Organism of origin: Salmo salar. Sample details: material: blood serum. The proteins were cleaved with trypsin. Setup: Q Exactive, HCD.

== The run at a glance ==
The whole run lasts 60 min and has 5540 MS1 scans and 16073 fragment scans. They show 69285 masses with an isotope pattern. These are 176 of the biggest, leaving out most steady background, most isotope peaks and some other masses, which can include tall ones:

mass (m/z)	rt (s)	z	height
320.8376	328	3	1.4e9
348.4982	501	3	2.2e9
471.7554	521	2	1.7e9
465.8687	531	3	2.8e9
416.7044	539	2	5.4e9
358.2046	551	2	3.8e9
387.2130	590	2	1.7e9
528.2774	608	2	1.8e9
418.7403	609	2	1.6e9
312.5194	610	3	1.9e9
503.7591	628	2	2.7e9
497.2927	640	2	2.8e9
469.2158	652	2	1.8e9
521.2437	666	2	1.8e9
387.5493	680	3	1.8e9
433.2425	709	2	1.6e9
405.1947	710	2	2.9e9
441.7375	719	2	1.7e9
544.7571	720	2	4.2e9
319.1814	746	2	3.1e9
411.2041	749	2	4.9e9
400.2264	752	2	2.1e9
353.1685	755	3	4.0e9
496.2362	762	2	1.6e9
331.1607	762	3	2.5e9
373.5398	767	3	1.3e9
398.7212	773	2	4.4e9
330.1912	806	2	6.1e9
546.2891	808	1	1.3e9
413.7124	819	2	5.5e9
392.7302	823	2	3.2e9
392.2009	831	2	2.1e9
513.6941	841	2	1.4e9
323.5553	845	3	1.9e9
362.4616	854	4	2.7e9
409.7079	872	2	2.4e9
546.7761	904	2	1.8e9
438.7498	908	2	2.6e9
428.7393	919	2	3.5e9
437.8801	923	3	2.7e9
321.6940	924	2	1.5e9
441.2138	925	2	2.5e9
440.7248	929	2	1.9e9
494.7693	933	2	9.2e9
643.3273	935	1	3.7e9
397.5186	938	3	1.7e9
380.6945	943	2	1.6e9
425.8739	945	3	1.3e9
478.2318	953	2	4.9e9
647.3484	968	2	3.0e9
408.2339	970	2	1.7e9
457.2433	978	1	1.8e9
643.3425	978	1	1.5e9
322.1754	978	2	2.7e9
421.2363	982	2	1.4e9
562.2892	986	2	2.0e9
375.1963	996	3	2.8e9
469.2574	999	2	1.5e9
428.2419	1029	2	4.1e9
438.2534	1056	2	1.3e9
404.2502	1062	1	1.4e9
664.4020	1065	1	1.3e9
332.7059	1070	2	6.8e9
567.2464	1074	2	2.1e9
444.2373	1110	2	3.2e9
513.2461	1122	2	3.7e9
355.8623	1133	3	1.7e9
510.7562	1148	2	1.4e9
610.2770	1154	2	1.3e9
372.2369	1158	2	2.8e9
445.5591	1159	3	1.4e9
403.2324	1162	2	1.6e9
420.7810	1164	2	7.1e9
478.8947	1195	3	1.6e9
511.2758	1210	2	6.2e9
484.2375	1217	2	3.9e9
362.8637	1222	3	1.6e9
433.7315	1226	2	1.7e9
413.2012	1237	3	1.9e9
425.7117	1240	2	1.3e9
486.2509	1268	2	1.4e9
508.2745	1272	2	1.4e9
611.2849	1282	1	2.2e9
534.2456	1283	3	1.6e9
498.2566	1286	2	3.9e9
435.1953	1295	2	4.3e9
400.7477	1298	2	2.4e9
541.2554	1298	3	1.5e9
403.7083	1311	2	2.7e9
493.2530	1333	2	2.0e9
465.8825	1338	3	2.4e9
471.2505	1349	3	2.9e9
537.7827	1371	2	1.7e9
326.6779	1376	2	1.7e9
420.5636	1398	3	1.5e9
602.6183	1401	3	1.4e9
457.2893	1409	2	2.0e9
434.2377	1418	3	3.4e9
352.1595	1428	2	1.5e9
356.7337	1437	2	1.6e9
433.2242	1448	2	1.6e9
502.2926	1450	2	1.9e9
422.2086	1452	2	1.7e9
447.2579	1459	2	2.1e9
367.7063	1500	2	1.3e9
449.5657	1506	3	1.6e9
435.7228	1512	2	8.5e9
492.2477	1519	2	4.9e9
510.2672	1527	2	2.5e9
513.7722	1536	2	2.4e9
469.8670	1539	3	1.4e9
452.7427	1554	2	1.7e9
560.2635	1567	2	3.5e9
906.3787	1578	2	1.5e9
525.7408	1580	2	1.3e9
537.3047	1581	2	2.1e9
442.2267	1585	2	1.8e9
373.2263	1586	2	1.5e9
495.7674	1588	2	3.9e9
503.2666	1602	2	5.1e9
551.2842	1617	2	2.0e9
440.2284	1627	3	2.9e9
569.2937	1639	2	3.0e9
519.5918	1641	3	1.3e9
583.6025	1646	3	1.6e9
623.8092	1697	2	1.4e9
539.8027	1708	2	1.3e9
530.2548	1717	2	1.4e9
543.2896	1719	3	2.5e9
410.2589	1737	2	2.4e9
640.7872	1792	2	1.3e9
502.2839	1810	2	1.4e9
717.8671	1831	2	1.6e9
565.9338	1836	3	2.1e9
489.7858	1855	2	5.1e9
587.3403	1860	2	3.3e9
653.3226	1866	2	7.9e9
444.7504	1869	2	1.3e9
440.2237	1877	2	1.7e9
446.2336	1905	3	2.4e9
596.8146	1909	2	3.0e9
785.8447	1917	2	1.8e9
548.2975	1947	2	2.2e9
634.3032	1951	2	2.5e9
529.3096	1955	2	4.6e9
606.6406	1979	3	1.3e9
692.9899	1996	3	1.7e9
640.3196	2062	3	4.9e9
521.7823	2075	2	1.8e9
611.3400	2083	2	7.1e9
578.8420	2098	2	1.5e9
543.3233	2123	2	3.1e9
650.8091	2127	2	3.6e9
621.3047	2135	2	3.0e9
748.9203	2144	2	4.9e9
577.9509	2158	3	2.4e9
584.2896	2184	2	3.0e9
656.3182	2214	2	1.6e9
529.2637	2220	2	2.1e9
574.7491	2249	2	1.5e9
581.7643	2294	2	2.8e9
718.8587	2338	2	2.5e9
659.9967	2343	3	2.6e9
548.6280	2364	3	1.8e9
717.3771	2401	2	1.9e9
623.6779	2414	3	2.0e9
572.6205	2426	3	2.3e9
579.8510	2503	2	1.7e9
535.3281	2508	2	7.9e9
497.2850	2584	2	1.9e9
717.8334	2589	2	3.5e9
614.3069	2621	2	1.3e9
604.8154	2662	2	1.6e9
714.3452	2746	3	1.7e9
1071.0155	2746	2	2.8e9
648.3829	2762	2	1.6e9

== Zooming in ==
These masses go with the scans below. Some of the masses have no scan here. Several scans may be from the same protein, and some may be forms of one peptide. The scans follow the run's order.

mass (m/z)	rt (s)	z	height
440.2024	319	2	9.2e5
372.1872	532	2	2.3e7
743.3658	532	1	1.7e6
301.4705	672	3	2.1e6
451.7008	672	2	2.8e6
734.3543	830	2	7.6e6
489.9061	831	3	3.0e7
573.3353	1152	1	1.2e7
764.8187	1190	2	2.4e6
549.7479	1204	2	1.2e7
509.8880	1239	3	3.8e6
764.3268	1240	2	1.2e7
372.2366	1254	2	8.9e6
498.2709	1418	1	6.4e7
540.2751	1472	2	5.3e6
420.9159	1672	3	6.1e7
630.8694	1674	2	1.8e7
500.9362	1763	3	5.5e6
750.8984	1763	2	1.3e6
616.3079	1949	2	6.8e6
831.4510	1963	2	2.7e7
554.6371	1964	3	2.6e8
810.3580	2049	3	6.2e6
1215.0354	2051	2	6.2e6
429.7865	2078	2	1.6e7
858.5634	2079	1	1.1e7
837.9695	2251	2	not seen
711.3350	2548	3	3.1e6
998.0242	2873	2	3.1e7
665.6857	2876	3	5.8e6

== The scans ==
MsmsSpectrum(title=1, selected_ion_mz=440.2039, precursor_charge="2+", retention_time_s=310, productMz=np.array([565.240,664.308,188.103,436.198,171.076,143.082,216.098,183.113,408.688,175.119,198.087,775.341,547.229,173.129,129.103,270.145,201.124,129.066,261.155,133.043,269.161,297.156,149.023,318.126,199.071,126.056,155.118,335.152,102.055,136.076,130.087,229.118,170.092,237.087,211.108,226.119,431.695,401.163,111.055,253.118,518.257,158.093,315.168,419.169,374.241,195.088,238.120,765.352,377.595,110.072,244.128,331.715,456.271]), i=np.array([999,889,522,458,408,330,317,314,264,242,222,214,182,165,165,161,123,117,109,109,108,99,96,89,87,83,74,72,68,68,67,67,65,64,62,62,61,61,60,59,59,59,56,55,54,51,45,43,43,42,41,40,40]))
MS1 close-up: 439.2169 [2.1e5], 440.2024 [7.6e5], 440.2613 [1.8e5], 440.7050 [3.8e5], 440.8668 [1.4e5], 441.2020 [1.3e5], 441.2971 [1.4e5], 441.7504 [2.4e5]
What each peak is:
| m/z | ion |
|---|---|
| 102.055 | E immonium |
| 133.043 | C(cam) immonium |
| 158.093 | y1-NH3 |
| 173.129 | int. TV-CO |
| 175.119 | y1 |
| 183.113 | int. TV-H2O |
| 188.103 | a2 |
| 198.087 | b2-H2O |
| 199.071 | b2-NH3 |
| 201.124 | int. TV |
| 211.108 | int. VE-H2O |
| 216.098 | b2 |
| 229.118 | int. VE |
| 297.156 | b3-H2O |
| 315.168 | b3 |
| 318.126 | y2-NH3 |
| 335.152 | y2 |
| 419.169 | y3-NH3 |
| 431.695 | parent-NH3^2 |
| 436.198 | y3 |
| 547.229 | y4-H2O |
| 565.240 | y4 |
| 664.308 | y5 |
| 765.352 | y6 |
Candidate sequences:
1. NTVETC[+57.0215]R: 0.99

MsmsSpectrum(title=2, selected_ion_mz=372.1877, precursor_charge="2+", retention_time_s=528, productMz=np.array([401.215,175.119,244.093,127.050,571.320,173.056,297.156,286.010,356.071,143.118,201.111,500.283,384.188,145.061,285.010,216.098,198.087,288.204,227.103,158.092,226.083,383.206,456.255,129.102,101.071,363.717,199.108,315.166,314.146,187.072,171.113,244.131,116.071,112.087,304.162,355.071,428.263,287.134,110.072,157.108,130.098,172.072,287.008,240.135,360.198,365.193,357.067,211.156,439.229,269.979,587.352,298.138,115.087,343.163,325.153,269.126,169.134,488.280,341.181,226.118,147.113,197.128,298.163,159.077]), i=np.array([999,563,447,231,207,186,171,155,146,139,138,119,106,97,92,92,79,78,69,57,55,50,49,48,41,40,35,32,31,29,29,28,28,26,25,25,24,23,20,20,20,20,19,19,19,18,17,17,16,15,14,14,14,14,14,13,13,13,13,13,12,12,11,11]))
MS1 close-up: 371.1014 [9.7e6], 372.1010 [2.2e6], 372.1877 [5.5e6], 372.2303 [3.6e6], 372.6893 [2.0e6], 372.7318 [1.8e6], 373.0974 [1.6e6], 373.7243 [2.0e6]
What each peak is:
| m/z | ion |
|---|---|
| 112.087 | R-NH3 immonium |
| 143.118 | int. AV-CO |
| 145.061 | a2 |
| 157.108 | y1-H2O |
| 158.092 | y1-NH3 |
| 159.077 | int. DA-CO |
| 169.134 | int. VP-CO |
| 171.113 | int. AV |
| 173.056 | b2 |
| 175.119 | y1 |
| 187.072 | int. DA |
| 197.128 | int. VP |
| 199.108 | int. PE-CO |
| 216.098 | a3 |
| 226.083 | b3-H2O |
| 227.103 | int. PE |
| 244.093 | b3 |
| 287.134 | y2-NH3 |
| 304.162 | y2 |
| 315.166 | a4 |
| 325.153 | b4-H2O |
| 343.163 | b4 |
| 383.206 | y3-H2O |
| 384.188 | y3-NH3 |
| 401.215 | y3 |
| 500.283 | y4 |
| 571.320 | y5 |
Candidate sequences:
1. GDAVPER: 0.99

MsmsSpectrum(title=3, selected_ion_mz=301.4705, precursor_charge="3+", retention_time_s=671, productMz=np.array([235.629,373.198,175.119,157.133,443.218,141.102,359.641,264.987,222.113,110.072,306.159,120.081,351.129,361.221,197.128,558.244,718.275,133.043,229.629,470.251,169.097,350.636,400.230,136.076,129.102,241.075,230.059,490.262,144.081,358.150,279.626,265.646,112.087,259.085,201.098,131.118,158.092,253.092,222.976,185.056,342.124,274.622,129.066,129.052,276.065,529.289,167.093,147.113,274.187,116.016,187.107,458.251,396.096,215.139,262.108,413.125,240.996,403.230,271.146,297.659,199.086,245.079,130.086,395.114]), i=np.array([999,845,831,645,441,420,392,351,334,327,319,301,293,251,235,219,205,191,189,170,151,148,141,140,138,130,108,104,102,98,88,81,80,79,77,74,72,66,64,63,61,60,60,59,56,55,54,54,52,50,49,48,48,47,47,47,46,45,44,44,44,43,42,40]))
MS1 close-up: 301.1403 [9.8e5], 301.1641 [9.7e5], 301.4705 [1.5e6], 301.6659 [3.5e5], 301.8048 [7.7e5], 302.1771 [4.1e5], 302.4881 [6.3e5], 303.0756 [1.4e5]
What each peak is:
| m/z | ion |
|---|---|
| 110.072 | H immonium |
| 112.087 | R-NH3 immonium |
| 133.043 | C(cam) immonium |
| 157.133 | a2 |
| 158.092 | y1-NH3 |
| 175.119 | y1 |
| 222.113 | y3^2 |
| 279.626 | y4^2 |
| 306.159 | y2 |
| 350.636 | y5-H2O^2 |
| 351.129 | y5-NH3^2 |
| 359.641 | y5^2 |
| 413.125 | int. C[+57.0215]DH |
| 443.218 | y3 |
| 558.244 | y4 |
| 718.275 | y5 |
Candidate sequences:
1. AIC[+57.0215]DHMR: 0.99

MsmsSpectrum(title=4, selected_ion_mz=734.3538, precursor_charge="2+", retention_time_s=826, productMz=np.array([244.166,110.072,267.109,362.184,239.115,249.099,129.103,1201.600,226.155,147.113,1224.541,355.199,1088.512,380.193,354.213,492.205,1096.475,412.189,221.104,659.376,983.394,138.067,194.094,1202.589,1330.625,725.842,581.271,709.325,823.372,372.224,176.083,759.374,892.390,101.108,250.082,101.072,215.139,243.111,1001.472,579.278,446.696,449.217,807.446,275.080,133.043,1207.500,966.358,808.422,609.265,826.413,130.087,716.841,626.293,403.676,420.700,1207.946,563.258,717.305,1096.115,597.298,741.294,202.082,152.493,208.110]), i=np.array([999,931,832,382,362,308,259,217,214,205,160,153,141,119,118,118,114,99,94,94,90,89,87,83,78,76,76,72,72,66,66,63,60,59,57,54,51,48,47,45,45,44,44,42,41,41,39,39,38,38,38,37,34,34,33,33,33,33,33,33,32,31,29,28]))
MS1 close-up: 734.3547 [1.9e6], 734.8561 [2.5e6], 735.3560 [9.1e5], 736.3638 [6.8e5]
What each peak is:
| m/z | ion |
|---|---|
| 101.072 | Q immonium |
| 101.108 | K immonium |
| 110.072 | H immonium |
| 129.103 | y1-H2O |
| 130.087 | y1-NH3 |
| 133.043 | C(cam) immonium |
| 147.113 | y1 |
| 202.082 | int. SN |
| 226.155 | y2-H2O |
| 239.115 | a2 |
| 243.111 | int. NQ |
| 244.166 | y2 |
| 249.099 | b2-H2O |
| 267.109 | b2 |
| 275.080 | int. NC[+57.0215] |
| 354.213 | y3-H2O |
| 355.199 | y3-NH3 |
| 362.184 | b3-H2O |
| 372.224 | y3 |
| 380.193 | b3 |
| 403.676 | b7-NH3^2 |
| 412.189 | b7^2 |
| 449.217 | b4-H2O |
| 492.205 | b8^2 |
| 563.258 | b5-H2O |
| 581.271 | b5 |
| 709.325 | b6 |
| 725.842 | parent-NH3^2 |
| 759.374 | y6 |
| 823.372 | b7 |
| 983.394 | b8 |
| 1001.472 | y8 |
| 1088.512 | y9 |
| 1096.475 | b9 |
| 1201.600 | y10 |
| 1224.541 | b10 |
Candidate sequences:
1. HELSNQNC[+57.0215]LQPK: 0.99

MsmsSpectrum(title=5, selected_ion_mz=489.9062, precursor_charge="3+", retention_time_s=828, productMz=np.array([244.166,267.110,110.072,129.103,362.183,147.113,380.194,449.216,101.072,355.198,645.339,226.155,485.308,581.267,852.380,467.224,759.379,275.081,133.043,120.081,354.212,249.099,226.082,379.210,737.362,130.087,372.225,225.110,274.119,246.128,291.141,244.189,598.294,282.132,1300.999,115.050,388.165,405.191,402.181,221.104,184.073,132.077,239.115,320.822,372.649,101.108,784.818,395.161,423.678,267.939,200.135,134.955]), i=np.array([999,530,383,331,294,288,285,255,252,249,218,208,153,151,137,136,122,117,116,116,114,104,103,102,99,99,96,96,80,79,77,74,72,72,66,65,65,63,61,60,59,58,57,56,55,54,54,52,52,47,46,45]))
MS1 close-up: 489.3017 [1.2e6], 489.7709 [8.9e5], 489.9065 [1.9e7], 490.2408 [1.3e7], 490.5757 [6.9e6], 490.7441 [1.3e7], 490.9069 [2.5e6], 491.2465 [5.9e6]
The same neutral mass as scan 4, in a different charge state and at about the same time. Shared peaks include scan 4's b2, b3, b5, y1, y2, y3 and y6.
What each peak is:
| m/z | ion |
|---|---|
| 101.072 | Q immonium |
| 101.108 | K immonium |
| 110.072 | H immonium |
| 129.103 | y1-H2O |
| 130.087 | y1-NH3 |
| 133.043 | C(cam) immonium |
| 147.113 | y1 |
| 225.110 | b4-H2O^2 |
| 226.155 | y2-H2O |
| 239.115 | a2 |
| 244.166 | y2 |
| 249.099 | b2-H2O |
| 267.110 | b2 |
| 275.081 | int. NC[+57.0215] |
| 282.132 | b5-H2O^2 |
| 291.141 | b5^2 |
| 354.212 | y3-H2O |
| 355.198 | y3-NH3 |
| 362.183 | b3-H2O |
| 372.225 | y3 |
| 380.194 | b3 |
| 388.165 | int. NC[+57.0215]L |
| 402.181 | int. C[+57.0215]LQ |
| 449.216 | b4-H2O |
| 467.224 | b4 |
| 485.308 | y4 |
| 581.267 | b5 |
| 645.339 | y5 |
| 759.379 | y6 |
Candidate sequences:
1. HELSNQNC[+57.0215]LQPK: 0.99

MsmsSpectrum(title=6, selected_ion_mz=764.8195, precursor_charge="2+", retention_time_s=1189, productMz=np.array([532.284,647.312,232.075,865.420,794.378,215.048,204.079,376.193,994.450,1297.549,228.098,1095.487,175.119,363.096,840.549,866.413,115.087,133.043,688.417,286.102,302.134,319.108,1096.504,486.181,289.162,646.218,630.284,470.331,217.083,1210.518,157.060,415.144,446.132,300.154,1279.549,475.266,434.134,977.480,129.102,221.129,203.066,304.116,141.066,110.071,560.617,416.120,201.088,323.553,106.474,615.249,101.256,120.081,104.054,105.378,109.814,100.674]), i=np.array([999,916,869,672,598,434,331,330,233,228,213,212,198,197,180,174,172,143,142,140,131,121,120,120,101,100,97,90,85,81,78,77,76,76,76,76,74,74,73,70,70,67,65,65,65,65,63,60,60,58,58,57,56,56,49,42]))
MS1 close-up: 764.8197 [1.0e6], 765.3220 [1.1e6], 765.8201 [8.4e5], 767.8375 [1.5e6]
What each peak is:
| m/z | ion |
|---|---|
| 120.081 | F immonium |
| 133.043 | C(cam) immonium |
| 175.119 | y1 |
| 201.088 | int. EA |
| 203.066 | int. SD |
| 204.079 | a2 |
| 217.083 | int. DT |
| 232.075 | b2 |
| 286.102 | int. SDT-H2O |
| 289.162 | y2 |
| 302.134 | int. TEA |
| 304.116 | int. SDT |
| 319.108 | b3 |
| 363.096 | int. C[+57.0215]SD |
| 376.193 | y3 |
| 416.120 | b4-H2O |
| 434.134 | b4 |
| 475.266 | y4 |
| 532.284 | y5 |
| 630.284 | y6-NH3 |
| 646.218 | b6-H2O |
| 647.312 | y6 |
| 794.378 | y7 |
| 865.420 | y8 |
| 994.450 | y9 |
| 1095.487 | y10 |
| 1210.518 | y11 |
| 1279.549 | y12-H2O |
| 1297.549 | y12 |
Candidate sequences:
1. AC[+57.0215]SDTEAFN[+0.9840]GVSNR: 0.99

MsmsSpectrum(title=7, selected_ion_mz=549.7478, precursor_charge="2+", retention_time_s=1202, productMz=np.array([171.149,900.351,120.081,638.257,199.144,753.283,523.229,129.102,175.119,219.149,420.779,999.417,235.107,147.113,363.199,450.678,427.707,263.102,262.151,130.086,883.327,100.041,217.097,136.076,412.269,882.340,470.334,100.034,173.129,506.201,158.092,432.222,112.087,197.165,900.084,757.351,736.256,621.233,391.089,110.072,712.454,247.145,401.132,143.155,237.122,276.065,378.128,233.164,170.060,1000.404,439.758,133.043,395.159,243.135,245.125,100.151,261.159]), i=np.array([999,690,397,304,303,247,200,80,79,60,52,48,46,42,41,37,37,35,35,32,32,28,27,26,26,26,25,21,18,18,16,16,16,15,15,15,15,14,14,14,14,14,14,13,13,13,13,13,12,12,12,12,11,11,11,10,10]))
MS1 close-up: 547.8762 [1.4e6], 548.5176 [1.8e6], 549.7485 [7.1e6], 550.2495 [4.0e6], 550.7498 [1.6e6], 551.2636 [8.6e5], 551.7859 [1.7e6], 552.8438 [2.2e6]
What each peak is:
| m/z | ion |
|---|---|
| 112.087 | R-NH3 immonium |
| 120.081 | F immonium |
| 133.043 | C(cam) immonium |
| 158.092 | y1-NH3 |
| 171.149 | a2 |
| 175.119 | y1 |
| 199.144 | b2 |
| 219.149 | int. VF-CO |
| 235.107 | int. FD-CO |
| 245.125 | y2-NH3 |
| 247.145 | int. VF |
| 262.151 | y2 |
| 263.102 | int. FD |
| 276.065 | int. DC[+57.0215] |
| 363.199 | y3 |
| 378.128 | int. FDD |
| 391.089 | int. DDC[+57.0215] |
| 450.678 | y7^2 |
| 506.201 | y4-NH3 |
| 523.229 | y4 |
| 621.233 | y5-NH3 |
| 638.257 | y5 |
| 736.256 | y6-NH3 |
| 753.283 | y6 |
| 882.340 | y7-H2O |
| 883.327 | y7-NH3 |
| 900.351 | y7 |
| 999.417 | y8 |
Candidate sequences:
1. VVFDDC[+57.0215]TSR: 0.99

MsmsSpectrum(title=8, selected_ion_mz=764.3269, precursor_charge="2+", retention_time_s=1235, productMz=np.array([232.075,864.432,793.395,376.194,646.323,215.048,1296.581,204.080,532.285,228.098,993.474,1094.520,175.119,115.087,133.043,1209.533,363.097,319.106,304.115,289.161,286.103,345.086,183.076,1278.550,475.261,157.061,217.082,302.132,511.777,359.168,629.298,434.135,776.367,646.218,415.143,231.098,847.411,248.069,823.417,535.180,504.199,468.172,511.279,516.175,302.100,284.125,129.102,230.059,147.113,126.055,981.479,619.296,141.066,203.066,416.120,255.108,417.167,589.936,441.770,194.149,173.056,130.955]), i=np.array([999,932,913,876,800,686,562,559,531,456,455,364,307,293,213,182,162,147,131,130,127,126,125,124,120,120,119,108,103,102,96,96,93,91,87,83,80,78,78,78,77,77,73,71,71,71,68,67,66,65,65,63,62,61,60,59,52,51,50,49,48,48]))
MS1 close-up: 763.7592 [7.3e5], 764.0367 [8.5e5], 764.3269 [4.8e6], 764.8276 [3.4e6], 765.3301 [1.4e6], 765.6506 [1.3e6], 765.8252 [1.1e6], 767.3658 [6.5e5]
Against scan 6, the neutral mass is about 0.99 Da lighter. The peaks in common include that scan's b2, b3, b4, y1, y2, y3, y4 and y5. Moved by the same mass: that scan's y6 to 646.323, y7 to 793.395, y8 to 864.432, y9 to 993.474, y10 to 1094.520.
What each peak is:
| m/z | ion |
|---|---|
| 133.043 | C(cam) immonium |
| 175.119 | y1 |
| 203.066 | int. SD |
| 204.080 | a2 |
| 217.082 | int. DT |
| 230.059 | int. C[+57.0215]S-H2O |
| 231.098 | int. TE |
| 232.075 | b2 |
| 248.069 | int. C[+57.0215]S |
| 284.125 | int. TEA-H2O |
| 286.103 | int. SDT-H2O |
| 289.161 | y2 |
| 302.132 | int. TEA |
| 304.115 | int. SDT |
| 319.106 | b3 |
| 345.086 | int. C[+57.0215]SD-H2O |
| 359.168 | y3-NH3 |
| 363.097 | int. C[+57.0215]SD |
| 376.194 | y3 |
| 416.120 | b4-H2O |
| 434.135 | b4 |
| 475.261 | y4 |
| 532.285 | y5 |
| 535.180 | b5 |
| 629.298 | y6-NH3 |
| 646.218 | b6-H2O |
| 646.323 | y6 |
| 776.367 | y7-NH3 |
| 793.395 | y7 |
| 847.411 | y8-NH3 |
| 864.432 | y8 |
| 993.474 | y9 |
| 1094.520 | y10 |
| 1296.581 | y12 |
Candidate sequences:
1. AC[+57.0215]SDTEAFNGVSNR: 0.99

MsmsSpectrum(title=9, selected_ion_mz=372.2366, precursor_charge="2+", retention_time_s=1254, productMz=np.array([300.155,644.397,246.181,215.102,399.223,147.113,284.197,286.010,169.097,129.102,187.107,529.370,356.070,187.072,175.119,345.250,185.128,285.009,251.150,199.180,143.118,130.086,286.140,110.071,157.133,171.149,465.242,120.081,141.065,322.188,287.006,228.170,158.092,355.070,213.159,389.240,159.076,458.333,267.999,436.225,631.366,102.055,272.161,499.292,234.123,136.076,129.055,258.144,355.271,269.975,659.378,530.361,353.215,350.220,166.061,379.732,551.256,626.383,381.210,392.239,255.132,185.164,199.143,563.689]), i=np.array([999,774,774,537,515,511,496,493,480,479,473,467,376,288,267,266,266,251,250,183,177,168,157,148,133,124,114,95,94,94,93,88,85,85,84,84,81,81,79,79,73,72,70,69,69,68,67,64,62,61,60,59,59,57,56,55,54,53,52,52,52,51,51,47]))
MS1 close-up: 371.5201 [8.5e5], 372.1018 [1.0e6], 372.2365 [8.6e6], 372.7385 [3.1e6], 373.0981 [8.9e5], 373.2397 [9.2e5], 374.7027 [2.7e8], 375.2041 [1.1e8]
What each peak is:
| m/z | ion |
|---|---|
| 129.102 | y1-H2O |
| 130.086 | y1-NH3 |
| 147.113 | y1 |
| 187.107 | a2 |
| 215.102 | b2 |
| 228.170 | y2-H2O |
| 246.181 | y2 |
| 258.144 | a3 |
| 284.197 | int. ALV |
| 286.140 | b3 |
| 300.155 | int. DAL |
| 345.250 | y3 |
| 381.210 | b4-H2O |
| 399.223 | b4 |
| 458.333 | y4 |
| 529.370 | y5 |
| 626.383 | y6-H2O |
| 644.397 | y6 |
Candidate sequences:
1. VDALVVK: 0.99

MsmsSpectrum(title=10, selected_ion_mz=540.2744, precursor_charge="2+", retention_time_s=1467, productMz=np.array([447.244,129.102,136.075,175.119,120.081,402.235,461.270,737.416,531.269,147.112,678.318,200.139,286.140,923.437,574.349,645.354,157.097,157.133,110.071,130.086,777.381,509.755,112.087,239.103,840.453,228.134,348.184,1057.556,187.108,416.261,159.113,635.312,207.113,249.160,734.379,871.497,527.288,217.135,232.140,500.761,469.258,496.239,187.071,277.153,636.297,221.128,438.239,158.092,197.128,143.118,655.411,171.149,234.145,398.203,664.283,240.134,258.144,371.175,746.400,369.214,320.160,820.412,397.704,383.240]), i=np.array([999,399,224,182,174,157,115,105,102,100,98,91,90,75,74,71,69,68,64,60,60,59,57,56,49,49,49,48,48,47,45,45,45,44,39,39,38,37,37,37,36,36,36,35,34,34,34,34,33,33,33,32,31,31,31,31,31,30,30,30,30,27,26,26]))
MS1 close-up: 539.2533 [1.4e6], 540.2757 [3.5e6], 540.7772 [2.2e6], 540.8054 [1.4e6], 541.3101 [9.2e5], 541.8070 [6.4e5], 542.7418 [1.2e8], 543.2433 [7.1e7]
What each peak is:
| m/z | ion |
|---|---|
| 112.087 | R-NH3 immonium |
| 158.092 | y1-NH3 |
| 175.119 | y1 |
| 187.071 | b2 |
| 228.134 | int. VGA |
| 232.140 | y2 |
| 258.144 | a3 |
| 286.140 | b3 |
| 416.261 | y4 |
| 438.239 | y9-H2O^2 |
| 447.244 | y9^2 |
| 496.239 | y10-NH3^2 |
| 531.269 | parent-H2O^2 |
| 678.318 | y7-NH3 |
| 777.381 | y8-NH3 |
Candidate sequences:
1. ADVVGAEALGR and a sodium ion in place of a proton (+21.982 Da), position not fixed by the fragments: 0.90

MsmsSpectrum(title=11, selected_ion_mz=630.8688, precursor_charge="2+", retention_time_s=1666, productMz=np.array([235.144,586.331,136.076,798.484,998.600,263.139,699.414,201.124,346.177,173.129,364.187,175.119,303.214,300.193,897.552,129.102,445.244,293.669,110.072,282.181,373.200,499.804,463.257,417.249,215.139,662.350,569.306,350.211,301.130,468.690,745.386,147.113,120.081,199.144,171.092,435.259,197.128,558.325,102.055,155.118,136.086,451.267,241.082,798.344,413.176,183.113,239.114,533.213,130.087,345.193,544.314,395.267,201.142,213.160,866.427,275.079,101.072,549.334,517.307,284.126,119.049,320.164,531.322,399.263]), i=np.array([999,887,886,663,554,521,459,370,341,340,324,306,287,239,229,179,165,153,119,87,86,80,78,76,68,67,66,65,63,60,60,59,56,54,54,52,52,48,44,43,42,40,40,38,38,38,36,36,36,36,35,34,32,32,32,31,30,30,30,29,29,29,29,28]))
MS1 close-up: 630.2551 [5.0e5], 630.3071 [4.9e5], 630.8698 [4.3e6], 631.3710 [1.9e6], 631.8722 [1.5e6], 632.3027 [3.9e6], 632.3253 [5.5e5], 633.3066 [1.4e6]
What each peak is:
| m/z | ion |
|---|---|
| 102.055 | E immonium |
| 136.076 | Y immonium |
| 173.129 | int. VT-CO |
| 175.119 | y1 |
| 183.113 | int. VT-H2O |
| 199.144 | int. VV |
| 201.124 | int. VT |
| 213.160 | int. VL |
| 235.144 | a2 |
| 263.139 | b2 |
| 282.181 | int. VTV-H2O |
| 284.126 | int. PGE |
| 293.669 | y5^2 |
| 300.193 | int. VTV |
| 303.214 | y2 |
| 346.177 | b3-H2O |
| 350.211 | y6^2 |
| 364.187 | b3 |
| 399.263 | int. VTVV |
| 435.259 | a4 |
| 445.244 | b4-H2O |
| 463.257 | b4 |
| 499.804 | y9^2 |
| 544.314 | b5-H2O |
| 549.334 | y10^2 |
| 569.306 | y5-NH3 |
| 586.331 | y5 |
| 699.414 | y6 |
| 798.484 | y7 |
| 897.552 | y8 |
| 998.600 | y9 |
Candidate sequences:
1. YVTVVLPGEKR: 0.99

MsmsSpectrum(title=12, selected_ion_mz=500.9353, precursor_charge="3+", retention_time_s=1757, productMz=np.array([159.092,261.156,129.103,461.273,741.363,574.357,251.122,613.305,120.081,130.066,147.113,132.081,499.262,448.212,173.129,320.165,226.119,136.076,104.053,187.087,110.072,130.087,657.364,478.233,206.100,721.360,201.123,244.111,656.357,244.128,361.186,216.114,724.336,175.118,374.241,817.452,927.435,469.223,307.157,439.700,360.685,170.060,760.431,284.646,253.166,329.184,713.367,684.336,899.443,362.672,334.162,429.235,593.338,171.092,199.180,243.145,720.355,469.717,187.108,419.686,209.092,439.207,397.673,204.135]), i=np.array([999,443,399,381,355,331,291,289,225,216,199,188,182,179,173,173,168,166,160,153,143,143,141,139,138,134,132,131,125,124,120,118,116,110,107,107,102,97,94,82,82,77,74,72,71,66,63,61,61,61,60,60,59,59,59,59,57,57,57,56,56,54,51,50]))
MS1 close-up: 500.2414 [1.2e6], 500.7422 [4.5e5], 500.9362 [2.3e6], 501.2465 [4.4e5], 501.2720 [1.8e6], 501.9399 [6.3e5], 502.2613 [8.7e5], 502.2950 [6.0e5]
What each peak is:
| m/z | ion |
|---|---|
| 129.103 | y1-H2O |
| 130.087 | y1-NH3 |
| 147.113 | y1 |
| 159.092 | W immonium |
| 173.129 | int. LS-CO |
| 201.123 | int. LS |
| 243.145 | y2-H2O |
| 244.128 | y2-NH3 |
| 253.166 | b2-NH3 |
| 261.156 | y2 |
| 307.157 | b5^2 |
| 334.162 | b6-NH3^2 |
| 362.672 | b7-NH3^2 |
| 374.241 | y3 |
| 461.273 | y4 |
| 499.262 | b4 |
| 574.357 | y5 |
| 613.305 | b5 |
| 684.336 | b6 |
| 713.367 | a7 |
| 724.336 | b7-NH3 |
| 741.363 | b7 |
| 760.431 | y6 |
| 817.452 | y7 |
| 899.443 | a8 |
| 927.435 | b8 |
Candidate sequences:
1. IRNDNAGWLSINK: 0.99

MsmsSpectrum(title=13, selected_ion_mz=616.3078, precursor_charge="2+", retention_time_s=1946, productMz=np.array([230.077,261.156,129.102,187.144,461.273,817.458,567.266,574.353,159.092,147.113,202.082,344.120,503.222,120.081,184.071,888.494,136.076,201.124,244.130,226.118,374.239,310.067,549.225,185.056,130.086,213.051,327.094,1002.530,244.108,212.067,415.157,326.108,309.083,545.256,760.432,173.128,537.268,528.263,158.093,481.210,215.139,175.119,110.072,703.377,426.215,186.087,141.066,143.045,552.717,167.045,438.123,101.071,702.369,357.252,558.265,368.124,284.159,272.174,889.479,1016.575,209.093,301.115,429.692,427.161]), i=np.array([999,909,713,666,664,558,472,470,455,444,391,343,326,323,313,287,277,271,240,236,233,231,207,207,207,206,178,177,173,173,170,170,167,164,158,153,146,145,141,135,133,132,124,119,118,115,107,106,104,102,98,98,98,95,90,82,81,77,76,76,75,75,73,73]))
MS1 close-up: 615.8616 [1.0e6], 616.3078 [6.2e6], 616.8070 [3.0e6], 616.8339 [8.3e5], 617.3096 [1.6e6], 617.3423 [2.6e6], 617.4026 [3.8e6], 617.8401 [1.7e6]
Compared with scan 12, the neutral mass is about 269.18 Da lighter. The peaks in common include scan 12's y1, y2, y3, y4, y5, y6 and y7. Shifted by that mass: scan 12's b4 to 230.077 (b2 here), b5 to 344.120 (b3 here), b6 to 415.157 (b4 here).
What each peak is:
| m/z | ion |
|---|---|
| 129.102 | y1-H2O |
| 130.086 | y1-NH3 |
| 147.113 | y1 |
| 158.093 | int. NA-CO |
| 159.092 | W immonium |
| 173.128 | int. LS-CO |
| 186.087 | int. NA |
| 201.124 | int. LS |
| 202.082 | a2 |
| 212.067 | b2-H2O |
| 213.051 | b2-NH3 |
| 230.077 | b2 |
| 244.108 | int. GW |
| 244.130 | y2-NH3 |
| 261.156 | y2 |
| 301.115 | int. DNA |
| 326.108 | b3-H2O |
| 327.094 | b3-NH3 |
| 344.120 | b3 |
| 374.239 | y3 |
| 415.157 | b4 |
| 461.273 | y4 |
| 574.353 | y5 |
| 760.432 | y6 |
| 817.458 | y7 |
| 888.494 | y8 |
| 1002.530 | y9 |
Candidate sequences:
1. NDNAGWLSINK: 0.99

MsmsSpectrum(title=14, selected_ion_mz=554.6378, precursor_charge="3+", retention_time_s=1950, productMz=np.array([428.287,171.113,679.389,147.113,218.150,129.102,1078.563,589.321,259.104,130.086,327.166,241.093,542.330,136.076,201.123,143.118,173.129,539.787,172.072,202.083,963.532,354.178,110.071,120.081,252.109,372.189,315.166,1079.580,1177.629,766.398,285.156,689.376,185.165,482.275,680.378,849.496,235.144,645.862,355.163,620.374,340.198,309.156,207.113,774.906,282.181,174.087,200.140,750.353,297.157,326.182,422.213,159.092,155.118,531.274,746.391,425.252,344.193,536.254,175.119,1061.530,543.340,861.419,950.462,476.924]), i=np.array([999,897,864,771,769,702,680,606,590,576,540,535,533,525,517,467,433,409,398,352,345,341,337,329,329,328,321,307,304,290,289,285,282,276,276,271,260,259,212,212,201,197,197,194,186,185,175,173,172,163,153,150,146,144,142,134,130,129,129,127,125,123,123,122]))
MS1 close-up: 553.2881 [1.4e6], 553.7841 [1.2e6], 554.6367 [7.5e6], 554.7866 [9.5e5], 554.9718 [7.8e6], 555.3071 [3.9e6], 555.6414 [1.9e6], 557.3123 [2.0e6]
What each peak is:
| m/z | ion |
|---|---|
| 110.071 | H immonium |
| 129.102 | y1-H2O |
| 130.086 | y1-NH3 |
| 143.118 | a2 |
| 147.113 | y1 |
| 171.113 | b2 |
| 172.072 | int. GN |
| 174.087 | int. NS-CO |
| 200.140 | y2-H2O |
| 201.123 | y2-NH3 |
| 202.083 | int. NS |
| 218.150 | y2 |
| 241.093 | int. GNS-H2O |
| 252.109 | int. HN |
| 259.104 | int. GNS |
| 282.181 | int. PLA |
| 285.156 | b3 |
| 297.157 | int. NSL-H2O |
| 315.166 | int. NSL |
| 340.198 | y6^2 |
| 344.193 | a4 |
| 354.178 | b4-H2O |
| 355.163 | b4-NH3 |
| 372.189 | b4 |
| 422.213 | int. NGIH |
| 425.252 | y8^2 |
| 428.287 | y4 |
| 482.275 | y9^2 |
| 531.274 | y10-NH3^2 |
| 539.787 | y10^2 |
| 542.330 | y5 |
| 589.321 | y11^2 |
| 645.862 | y12^2 |
| 679.389 | y6 |
| 680.378 | y13-H2O^2 |
| 689.376 | y13^2 |
| 746.391 | y14^2 |
| 766.398 | y15-NH3^2 |
| 774.906 | y15^2 |
| 849.496 | y8 |
| 963.532 | y9 |
| 1061.530 | y10-NH3 |
| 1078.563 | y10 |
| 1177.629 | y11 |
Candidate sequences:
1. IGNSLVDNGIHNPLAK: 0.99

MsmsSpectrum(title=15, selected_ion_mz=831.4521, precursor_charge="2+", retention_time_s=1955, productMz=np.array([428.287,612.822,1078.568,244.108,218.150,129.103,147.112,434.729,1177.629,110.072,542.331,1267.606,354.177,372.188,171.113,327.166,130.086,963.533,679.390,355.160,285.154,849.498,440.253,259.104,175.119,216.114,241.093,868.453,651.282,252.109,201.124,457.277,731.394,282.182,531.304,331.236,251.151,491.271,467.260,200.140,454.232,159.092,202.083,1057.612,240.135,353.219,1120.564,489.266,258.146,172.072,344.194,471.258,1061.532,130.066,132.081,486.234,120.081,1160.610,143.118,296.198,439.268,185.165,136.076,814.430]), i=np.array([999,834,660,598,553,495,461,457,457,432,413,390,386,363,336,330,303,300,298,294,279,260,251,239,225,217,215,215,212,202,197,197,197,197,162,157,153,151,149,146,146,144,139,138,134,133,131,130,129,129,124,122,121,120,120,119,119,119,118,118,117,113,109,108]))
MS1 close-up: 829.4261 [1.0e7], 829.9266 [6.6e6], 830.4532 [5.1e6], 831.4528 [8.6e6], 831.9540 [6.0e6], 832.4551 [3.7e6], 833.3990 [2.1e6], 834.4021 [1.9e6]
Same neutral mass as scan 14, in a different charge state and at about the same time. Recurring here: scan 14's y2, y4, y5, y6, y8, y9, y10 and y11.
What each peak is:
| m/z | ion |
|---|---|
| 110.072 | H immonium |
| 129.103 | y1-H2O |
| 130.086 | y1-NH3 |
| 143.118 | a2 |
| 147.112 | y1 |
| 171.113 | b2 |
| 172.072 | int. GN |
| 200.140 | y2-H2O |
| 201.124 | y2-NH3 |
| 202.083 | int. NS |
| 218.150 | y2 |
| 241.093 | int. GNS-H2O |
| 251.151 | int. IH |
| 252.109 | int. HN |
| 259.104 | int. GNS |
| 282.182 | int. PLA |
| 285.154 | b3 |
| 331.236 | y3 |
| 344.194 | a4 |
| 354.177 | b4-H2O |
| 355.160 | b4-NH3 |
| 372.188 | b4 |
| 428.287 | y4 |
| 467.260 | b5-H2O |
| 542.331 | y5 |
| 679.390 | y6 |
| 849.498 | y8 |
| 963.533 | y9 |
| 1061.532 | y10-NH3 |
| 1078.568 | y10 |
| 1120.564 | b11 |
| 1160.610 | y11-NH3 |
| 1177.629 | y11 |
Candidate sequences:
1. IGNSLVDNGIHNPLAK: 0.99

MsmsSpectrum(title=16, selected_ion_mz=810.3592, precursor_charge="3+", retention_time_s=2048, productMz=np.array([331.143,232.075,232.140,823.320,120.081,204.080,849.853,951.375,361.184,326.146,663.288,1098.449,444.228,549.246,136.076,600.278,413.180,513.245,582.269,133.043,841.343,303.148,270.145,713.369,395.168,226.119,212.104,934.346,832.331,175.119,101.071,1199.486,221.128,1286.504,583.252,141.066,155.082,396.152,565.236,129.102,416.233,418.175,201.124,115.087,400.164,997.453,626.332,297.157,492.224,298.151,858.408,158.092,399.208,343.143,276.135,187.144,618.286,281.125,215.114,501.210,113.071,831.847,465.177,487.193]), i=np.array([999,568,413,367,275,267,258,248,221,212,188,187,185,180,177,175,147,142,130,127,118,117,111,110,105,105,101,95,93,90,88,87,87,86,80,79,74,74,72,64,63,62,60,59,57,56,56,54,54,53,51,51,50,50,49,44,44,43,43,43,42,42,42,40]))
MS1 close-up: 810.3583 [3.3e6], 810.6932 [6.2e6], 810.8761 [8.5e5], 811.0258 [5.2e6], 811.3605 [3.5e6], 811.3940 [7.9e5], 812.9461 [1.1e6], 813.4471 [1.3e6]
What each peak is:
| m/z | ion |
|---|---|
| 101.071 | Q immonium |
| 120.081 | F immonium |
| 133.043 | a1 |
| 155.082 | int. PG |
| 158.092 | y1-NH3 |
| 175.119 | y1 |
| 201.124 | int. IS |
| 204.080 | a2 |
| 212.104 | int. PGG |
| 215.114 | y2-NH3 |
| 232.075 | b2 |
| 232.140 | y2 |
| 276.135 | int. FQ |
| 303.148 | a3 |
| 326.146 | int. PGGN |
| 331.143 | b3 |
| 361.184 | y3 |
| 413.180 | int. PGGNS |
| 416.233 | a4 |
| 444.228 | b4 |
| 492.224 | y4 |
| 513.245 | b5-H2O |
| 549.246 | y5 |
| 600.278 | b6-H2O |
| 618.286 | b6 |
| 663.288 | y6 |
| 713.369 | b7-H2O |
| 823.320 | y7 |
| 841.343 | y16-NH3^2 |
| 849.853 | y16^2 |
| 934.346 | y8-NH3 |
| 951.375 | y8 |
| 1098.449 | y9 |
| 1199.486 | y10 |
Candidate sequences:
1. C[+57.0215]AVISSIPGGNSSTFQC[+57.0215]NGMEGR: 0.99

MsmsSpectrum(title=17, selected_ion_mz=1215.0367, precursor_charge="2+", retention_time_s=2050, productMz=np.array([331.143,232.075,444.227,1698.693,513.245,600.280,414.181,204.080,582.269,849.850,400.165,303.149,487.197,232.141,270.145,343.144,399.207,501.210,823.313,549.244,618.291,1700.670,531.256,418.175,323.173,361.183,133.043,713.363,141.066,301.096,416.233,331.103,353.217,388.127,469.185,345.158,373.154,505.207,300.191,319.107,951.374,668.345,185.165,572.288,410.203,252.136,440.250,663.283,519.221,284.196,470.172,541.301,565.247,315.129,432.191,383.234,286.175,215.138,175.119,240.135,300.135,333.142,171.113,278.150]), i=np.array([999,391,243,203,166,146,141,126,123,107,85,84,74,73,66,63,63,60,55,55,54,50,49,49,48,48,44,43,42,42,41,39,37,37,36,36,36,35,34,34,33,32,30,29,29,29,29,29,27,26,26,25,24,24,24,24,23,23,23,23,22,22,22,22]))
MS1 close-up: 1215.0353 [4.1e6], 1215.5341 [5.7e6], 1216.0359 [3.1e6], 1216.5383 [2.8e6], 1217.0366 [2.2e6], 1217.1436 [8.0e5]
The same neutral mass as scan 16, in a different charge state and at about the same time. Recurring here: that scan's y1, y2, y3, y5, y6, y7, y8 and y16^2.
What each peak is:
| m/z | ion |
|---|---|
| 133.043 | a1 |
| 171.113 | int. AV |
| 175.119 | y1 |
| 204.080 | a2 |
| 232.075 | b2 |
| 232.141 | y2 |
| 284.196 | int. AVI |
| 300.191 | int. VIS |
| 303.149 | a3 |
| 331.143 | b3 |
| 361.183 | y3 |
| 416.233 | a4 |
| 444.227 | b4 |
| 513.245 | b5-H2O |
| 531.256 | b5 |
| 549.244 | y5 |
| 600.280 | b6-H2O |
| 618.291 | b6 |
| 663.283 | y6 |
| 713.363 | b7-H2O |
| 823.313 | y7 |
| 849.850 | y16^2 |
| 951.374 | y8 |
| 1698.693 | y16 |
Candidate sequences:
1. C[+57.0215]AVISSIPGGNSSTFQC[+57.0215]NGMEGR: 0.99

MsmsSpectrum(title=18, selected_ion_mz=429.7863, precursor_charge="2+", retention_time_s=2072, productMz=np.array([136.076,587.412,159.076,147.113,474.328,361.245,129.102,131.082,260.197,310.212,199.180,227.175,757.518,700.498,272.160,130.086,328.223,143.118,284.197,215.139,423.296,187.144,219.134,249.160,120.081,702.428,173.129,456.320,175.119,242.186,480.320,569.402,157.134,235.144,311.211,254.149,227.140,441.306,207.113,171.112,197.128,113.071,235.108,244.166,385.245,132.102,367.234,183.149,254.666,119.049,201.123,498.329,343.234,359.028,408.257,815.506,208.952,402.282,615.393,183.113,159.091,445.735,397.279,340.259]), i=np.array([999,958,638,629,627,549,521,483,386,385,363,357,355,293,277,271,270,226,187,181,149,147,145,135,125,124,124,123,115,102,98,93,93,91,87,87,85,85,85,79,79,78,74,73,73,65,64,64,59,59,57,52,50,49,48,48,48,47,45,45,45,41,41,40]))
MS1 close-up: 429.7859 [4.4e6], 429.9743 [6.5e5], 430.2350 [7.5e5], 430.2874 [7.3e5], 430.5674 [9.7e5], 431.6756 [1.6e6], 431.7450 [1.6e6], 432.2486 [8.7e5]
What each peak is:
| m/z | ion |
|---|---|
| 129.102 | y1-H2O |
| 130.086 | y1-NH3 |
| 131.082 | a2 |
| 143.118 | int. GI-CO |
| 147.113 | y1 |
| 159.076 | b2 |
| 171.112 | int. GI |
| 187.144 | int. LT-CO |
| 197.128 | int. LT-H2O |
| 199.180 | int. II-CO |
| 215.139 | int. LT |
| 227.175 | int. II |
| 242.186 | y2-H2O |
| 244.166 | a3 |
| 254.149 | b3-H2O |
| 260.197 | y2 |
| 272.160 | b3 |
| 284.197 | int. GII |
| 310.212 | int. ILT-H2O |
| 328.223 | int. ILT |
| 340.259 | int. IIL |
| 343.234 | y3-H2O |
| 361.245 | y3 |
| 367.234 | b4-H2O |
| 385.245 | b4 |
| 397.279 | int. GIIL |
| 441.306 | int. IILT |
| 456.320 | y4-H2O |
| 474.328 | y4 |
| 480.320 | b5-H2O |
| 498.329 | b5 |
| 569.402 | y5-H2O |
| 587.412 | y5 |
| 700.498 | y6 |
| 757.518 | y7 |
Candidate sequences:
1. TGIILTLK: 0.99

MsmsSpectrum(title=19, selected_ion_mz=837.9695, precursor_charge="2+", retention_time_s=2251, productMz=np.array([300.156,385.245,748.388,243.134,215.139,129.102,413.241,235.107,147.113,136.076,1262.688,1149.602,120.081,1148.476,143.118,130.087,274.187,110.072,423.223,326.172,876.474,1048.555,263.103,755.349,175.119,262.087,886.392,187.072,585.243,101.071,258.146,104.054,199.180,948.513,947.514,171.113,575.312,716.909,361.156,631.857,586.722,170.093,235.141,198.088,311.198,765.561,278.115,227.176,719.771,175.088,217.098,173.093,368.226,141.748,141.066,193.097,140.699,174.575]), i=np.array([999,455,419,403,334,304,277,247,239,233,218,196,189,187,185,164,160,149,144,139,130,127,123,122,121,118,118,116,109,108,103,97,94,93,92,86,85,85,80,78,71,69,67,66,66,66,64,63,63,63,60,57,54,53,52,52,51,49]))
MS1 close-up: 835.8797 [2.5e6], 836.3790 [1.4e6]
What each peak is:
| m/z | ion |
|---|---|
| 120.081 | F immonium |
| 129.102 | y1-H2O |
| 130.087 | y1-NH3 |
| 143.118 | int. GI-CO |
| 147.113 | y1 |
| 171.113 | int. GI |
| 173.093 | int. TA |
| 187.072 | int. EG |
| 199.180 | int. II-CO |
| 215.139 | a2 |
| 227.176 | int. II |
| 235.107 | int. DF-CO |
| 243.134 | b2 |
| 258.146 | y2-H2O |
| 263.103 | int. DF |
| 300.156 | b3 |
| 326.172 | int. PLD |
| 385.245 | a4 |
| 413.241 | b4 |
| 423.223 | y3 |
| 575.312 | y10^2 |
| 631.857 | y11^2 |
| 716.909 | y13^2 |
| 748.388 | y6 |
| 876.474 | y7 |
| 947.514 | y8 |
| 948.513 | y8 iso1 |
| 1048.555 | y9 |
| 1149.602 | y10 |
| 1262.688 | y11 |
Candidate sequences:
1. LEGIITTAKPLDFEK: 0.99

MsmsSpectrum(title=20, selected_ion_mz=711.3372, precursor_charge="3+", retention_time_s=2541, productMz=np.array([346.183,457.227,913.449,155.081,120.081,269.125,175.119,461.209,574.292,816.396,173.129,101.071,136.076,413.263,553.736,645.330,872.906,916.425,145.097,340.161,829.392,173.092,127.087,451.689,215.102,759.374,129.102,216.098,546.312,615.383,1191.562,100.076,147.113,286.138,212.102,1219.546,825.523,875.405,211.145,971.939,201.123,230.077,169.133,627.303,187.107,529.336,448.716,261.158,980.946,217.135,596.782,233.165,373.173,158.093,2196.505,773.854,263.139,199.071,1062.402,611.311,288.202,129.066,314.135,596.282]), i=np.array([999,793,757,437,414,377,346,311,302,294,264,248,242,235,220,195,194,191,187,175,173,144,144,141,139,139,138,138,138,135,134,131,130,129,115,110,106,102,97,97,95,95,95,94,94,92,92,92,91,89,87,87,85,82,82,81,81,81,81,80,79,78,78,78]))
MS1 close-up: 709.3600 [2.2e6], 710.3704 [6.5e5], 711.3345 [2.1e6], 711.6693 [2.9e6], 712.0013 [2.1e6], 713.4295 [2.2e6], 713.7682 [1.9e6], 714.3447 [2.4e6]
What each peak is:
| m/z | ion |
|---|---|
| 101.071 | Q immonium |
| 120.081 | F immonium |
| 136.076 | Y immonium |
| 145.097 | a2 |
| 155.081 | b2-H2O |
| 158.093 | y1-NH3 |
| 173.092 | b2 |
| 173.129 | int. SL-CO |
| 175.119 | y1 |
| 201.123 | int. SL |
| 211.145 | int. IP |
| 216.098 | int. QS |
| 269.125 | int. PGN |
| 286.138 | int. IDG |
| 340.161 | int. PGNA |
| 346.183 | y3 |
| 448.716 | y9-NH3^2 |
| 457.227 | y9^2 |
| 461.209 | y4 |
| 574.292 | y5 |
| 645.330 | y6 |
| 759.374 | y7 |
| 816.396 | y8 |
| 829.392 | y15^2 |
| 872.906 | y16^2 |
| 913.449 | y9 |
| 916.425 | y17^2 |
| 971.939 | y18-NH3^2 |
| 1191.562 | a11 |
| 1219.546 | b11 |
Candidate sequences:
1. ATQSSLYEFGIPGNAIDGNR and a sodium ion in place of a proton (+21.982 Da), position not fixed by the fragments: 0.90

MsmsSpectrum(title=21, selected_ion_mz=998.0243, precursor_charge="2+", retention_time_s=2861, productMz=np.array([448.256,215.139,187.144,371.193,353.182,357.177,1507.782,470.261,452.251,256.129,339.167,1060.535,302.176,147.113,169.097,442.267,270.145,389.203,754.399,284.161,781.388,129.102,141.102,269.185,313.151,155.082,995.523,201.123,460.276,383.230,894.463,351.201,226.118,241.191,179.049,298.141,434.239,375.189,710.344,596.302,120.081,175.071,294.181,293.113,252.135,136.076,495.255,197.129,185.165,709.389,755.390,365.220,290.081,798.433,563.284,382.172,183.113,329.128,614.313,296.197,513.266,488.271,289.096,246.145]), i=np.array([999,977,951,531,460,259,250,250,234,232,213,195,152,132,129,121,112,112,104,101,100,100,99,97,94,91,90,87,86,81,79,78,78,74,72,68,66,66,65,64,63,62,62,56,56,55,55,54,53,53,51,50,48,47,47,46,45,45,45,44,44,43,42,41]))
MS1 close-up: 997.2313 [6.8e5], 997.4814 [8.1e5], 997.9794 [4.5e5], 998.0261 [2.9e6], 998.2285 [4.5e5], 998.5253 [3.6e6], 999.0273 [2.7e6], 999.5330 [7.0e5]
What each peak is:
| m/z | ion |
|---|---|
| 120.081 | F immonium |
| 129.102 | y1-H2O |
| 141.102 | int. PA-CO |
| 147.113 | y1 |
| 155.082 | int. PG |
| 169.097 | int. PA |
| 175.071 | int. SS |
| 183.113 | int. IS-H2O |
| 187.144 | a2 |
| 197.129 | b2-H2O |
| 201.123 | int. IS |
| 215.139 | b2 |
| 226.118 | int. PAG |
| 284.161 | b3-H2O |
| 294.181 | y2 |
| 313.151 | int. PAGS |
| 351.201 | y3 |
| 371.193 | b4-H2O |
| 389.203 | b4 |
| 448.256 | y4 |
| 460.276 | a5 |
| 470.261 | b5-H2O |
| 488.271 | b5 |
| 513.266 | int. PAGSSL |
| 563.284 | y5 |
| 710.344 | y6 |
| 754.399 | y15^2 |
| 781.388 | y7 |
| 894.463 | y8 |
| 995.523 | y9 |
| 1507.782 | y15 |
Candidate sequences:
1. TISSVPAGSSLTLAFDPGFK: 0.99

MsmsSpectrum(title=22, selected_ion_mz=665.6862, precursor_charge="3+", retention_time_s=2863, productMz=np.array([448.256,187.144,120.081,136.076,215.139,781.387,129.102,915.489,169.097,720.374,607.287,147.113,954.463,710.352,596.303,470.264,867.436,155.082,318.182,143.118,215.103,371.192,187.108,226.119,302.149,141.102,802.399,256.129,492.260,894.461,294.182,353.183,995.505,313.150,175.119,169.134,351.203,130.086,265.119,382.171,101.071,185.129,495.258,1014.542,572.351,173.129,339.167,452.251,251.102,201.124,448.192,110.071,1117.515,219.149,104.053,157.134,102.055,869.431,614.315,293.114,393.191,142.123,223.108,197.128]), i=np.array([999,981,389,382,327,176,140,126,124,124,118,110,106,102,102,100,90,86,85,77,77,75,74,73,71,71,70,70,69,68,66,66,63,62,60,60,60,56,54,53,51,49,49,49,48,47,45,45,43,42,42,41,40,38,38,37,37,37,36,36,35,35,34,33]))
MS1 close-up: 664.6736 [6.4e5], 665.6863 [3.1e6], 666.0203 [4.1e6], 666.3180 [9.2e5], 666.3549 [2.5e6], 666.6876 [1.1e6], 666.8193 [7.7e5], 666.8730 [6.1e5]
Same neutral mass as scan 21, at another charge and at about the same time. The peaks in common include scan 21's b2, y1, y2, y3, y4, y6 and y7.
What each peak is:
| m/z | ion |
|---|---|
| 120.081 | F immonium |
| 129.102 | y1-H2O |
| 130.086 | y1-NH3 |
| 141.102 | int. PA-CO |
| 147.113 | y1 |
| 155.082 | int. PG |
| 157.134 | int. LA-CO |
| 169.097 | int. PA |
| 173.129 | int. IS-CO |
| 185.129 | int. LA |
| 187.108 | int. SV |
| 187.144 | a2 |
| 197.128 | b2-H2O |
| 201.124 | int. IS |
| 215.139 | b2 |
| 226.119 | int. PAG |
| 294.182 | y2 |
| 302.149 | int. PGF |
| 313.150 | int. PAGS |
| 351.203 | y3 |
| 371.192 | b4-H2O |
| 448.256 | y4 |
| 470.264 | b5-H2O |
| 710.352 | y6 |
| 781.387 | y7 |
| 869.431 | b10-H2O |
Candidate sequences:
1. TISSVPAGSSLTLAFDPGFK: 0.90

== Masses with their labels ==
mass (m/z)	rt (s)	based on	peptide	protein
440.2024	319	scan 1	NTVETC[+57.0215]R	Phospholipase A2 inhibitor 31 kDa subunit (A0A1S3MUZ7)
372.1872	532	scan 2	GDAVPER	Uncharacterized protein isoform X1 (A0A1S3NSH8)
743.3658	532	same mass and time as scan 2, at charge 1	GDAVPER	Uncharacterized protein isoform X1 (A0A1S3NSH8)
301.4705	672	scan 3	AIC[+57.0215]DHMR	MDHC
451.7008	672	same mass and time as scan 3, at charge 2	AIC[+57.0215]DHMR	MDHC
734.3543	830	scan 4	HELSNQNC[+57.0215]LQPK	L-rhamnose-binding lectin CSL1 isoform X1 (A0A1S3SC33)
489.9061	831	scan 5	HELSNQNC[+57.0215]LQPK	L-rhamnose-binding lectin CSL1 isoform X1 (A0A1S3SC33)
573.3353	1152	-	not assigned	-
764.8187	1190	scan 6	AC[+57.0215]SDTEAFN[+0.9840]GVSNR	L-rhamnose-binding lectin CSL1 isoform X1 (A0A1S3SC33)
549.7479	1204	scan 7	VVFDDC[+57.0215]TSR	Cadherin-1 (A0A1S3PUT7)
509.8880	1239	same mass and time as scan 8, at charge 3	AC[+57.0215]SDTEAFNGVSNR	L-rhamnose-binding lectin CSL1 isoform X1 (A0A1S3SC33)
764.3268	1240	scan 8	AC[+57.0215]SDTEAFNGVSNR	L-rhamnose-binding lectin CSL1 isoform X1 (A0A1S3SC33)
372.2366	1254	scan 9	VDALVVK	Cadherin-1 (A0A1S3PUT7)
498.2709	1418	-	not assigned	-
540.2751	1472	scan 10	ADVVGAEALGR + a sodium ion in place of a proton (+21.982 Da) (site open)	hba (or a close relative)
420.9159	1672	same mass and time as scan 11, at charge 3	YVTVVLPGEKR	Uncharacterized protein isoform X1 (A0A1S3NSH8)
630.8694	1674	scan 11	YVTVVLPGEKR	Uncharacterized protein isoform X1 (A0A1S3NSH8)
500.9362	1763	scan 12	IRNDNAGWLSINK	Cadherin-1 (A0A1S3PUT7)
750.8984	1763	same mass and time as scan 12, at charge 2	IRNDNAGWLSINK	Cadherin-1 (A0A1S3PUT7)
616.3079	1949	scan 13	NDNAGWLSINK	Cadherin-1 (A0A1S3PUT7)
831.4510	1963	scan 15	IGNSLVDNGIHNPLAK	Uncharacterized protein isoform X1 (A0A1S3NSH8)
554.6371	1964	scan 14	IGNSLVDNGIHNPLAK	Uncharacterized protein isoform X1 (A0A1S3NSH8)
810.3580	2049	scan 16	C[+57.0215]AVISSIPGGNSSTFQC[+57.0215]NGMEGR	Uncharacterized protein isoform X1 (A0A1S3NSH8)
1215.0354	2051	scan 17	C[+57.0215]AVISSIPGGNSSTFQC[+57.0215]NGMEGR	Uncharacterized protein isoform X1 (A0A1S3NSH8)
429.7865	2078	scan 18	TGIILTLK	Cadherin-1 (A0A1S3PUT7)
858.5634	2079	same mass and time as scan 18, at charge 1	TGIILTLK	Cadherin-1 (A0A1S3PUT7)
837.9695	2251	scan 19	LEGIITTAKPLDFEK	Cadherin-1 (A0A1S3PUT7)
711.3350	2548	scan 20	ATQSSLYEFGIPGNAIDGNR, carrying a sodium ion in place of a proton (+21.982 Da) at an undetermined site	Uncharacterized protein isoform X1 (A0A1S3NSH8)
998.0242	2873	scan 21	TISSVPAGSSLTLAFDPGFK	Uncharacterized protein isoform X1 (A0A1S3NSH8)
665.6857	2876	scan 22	TISSVPAGSSLTLAFDPGFK	Uncharacterized protein isoform X1 (A0A1S3NSH8)

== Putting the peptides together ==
- Scans 2, 11, 14, 15, 16, 17, 20, 21 and 22: 6 peptides of Uncharacterized protein isoform X1 (LOC106581121, A0A1S3NSH8). These scans cover residues 101-107, 115-150, 153-163, 189-208 and 275-297 of its 330 residues.
- Scans 4, 5, 6 and 8: 2 peptides of L-rhamnose-binding lectin CSL1 isoform X1 (LOC106608489, A0A1S3SC33). These scans cover residues 78-91 and 267-278 of its 325 residues.
- Scans 7, 9, 12, 13, 18 and 19: 6 peptides of Cadherin-1 (LOC106587268, A0A1S3PUT7). These scans cover residues 55-63, 393-399, 437-451, 530-542 and 651-658 of its 881 residues.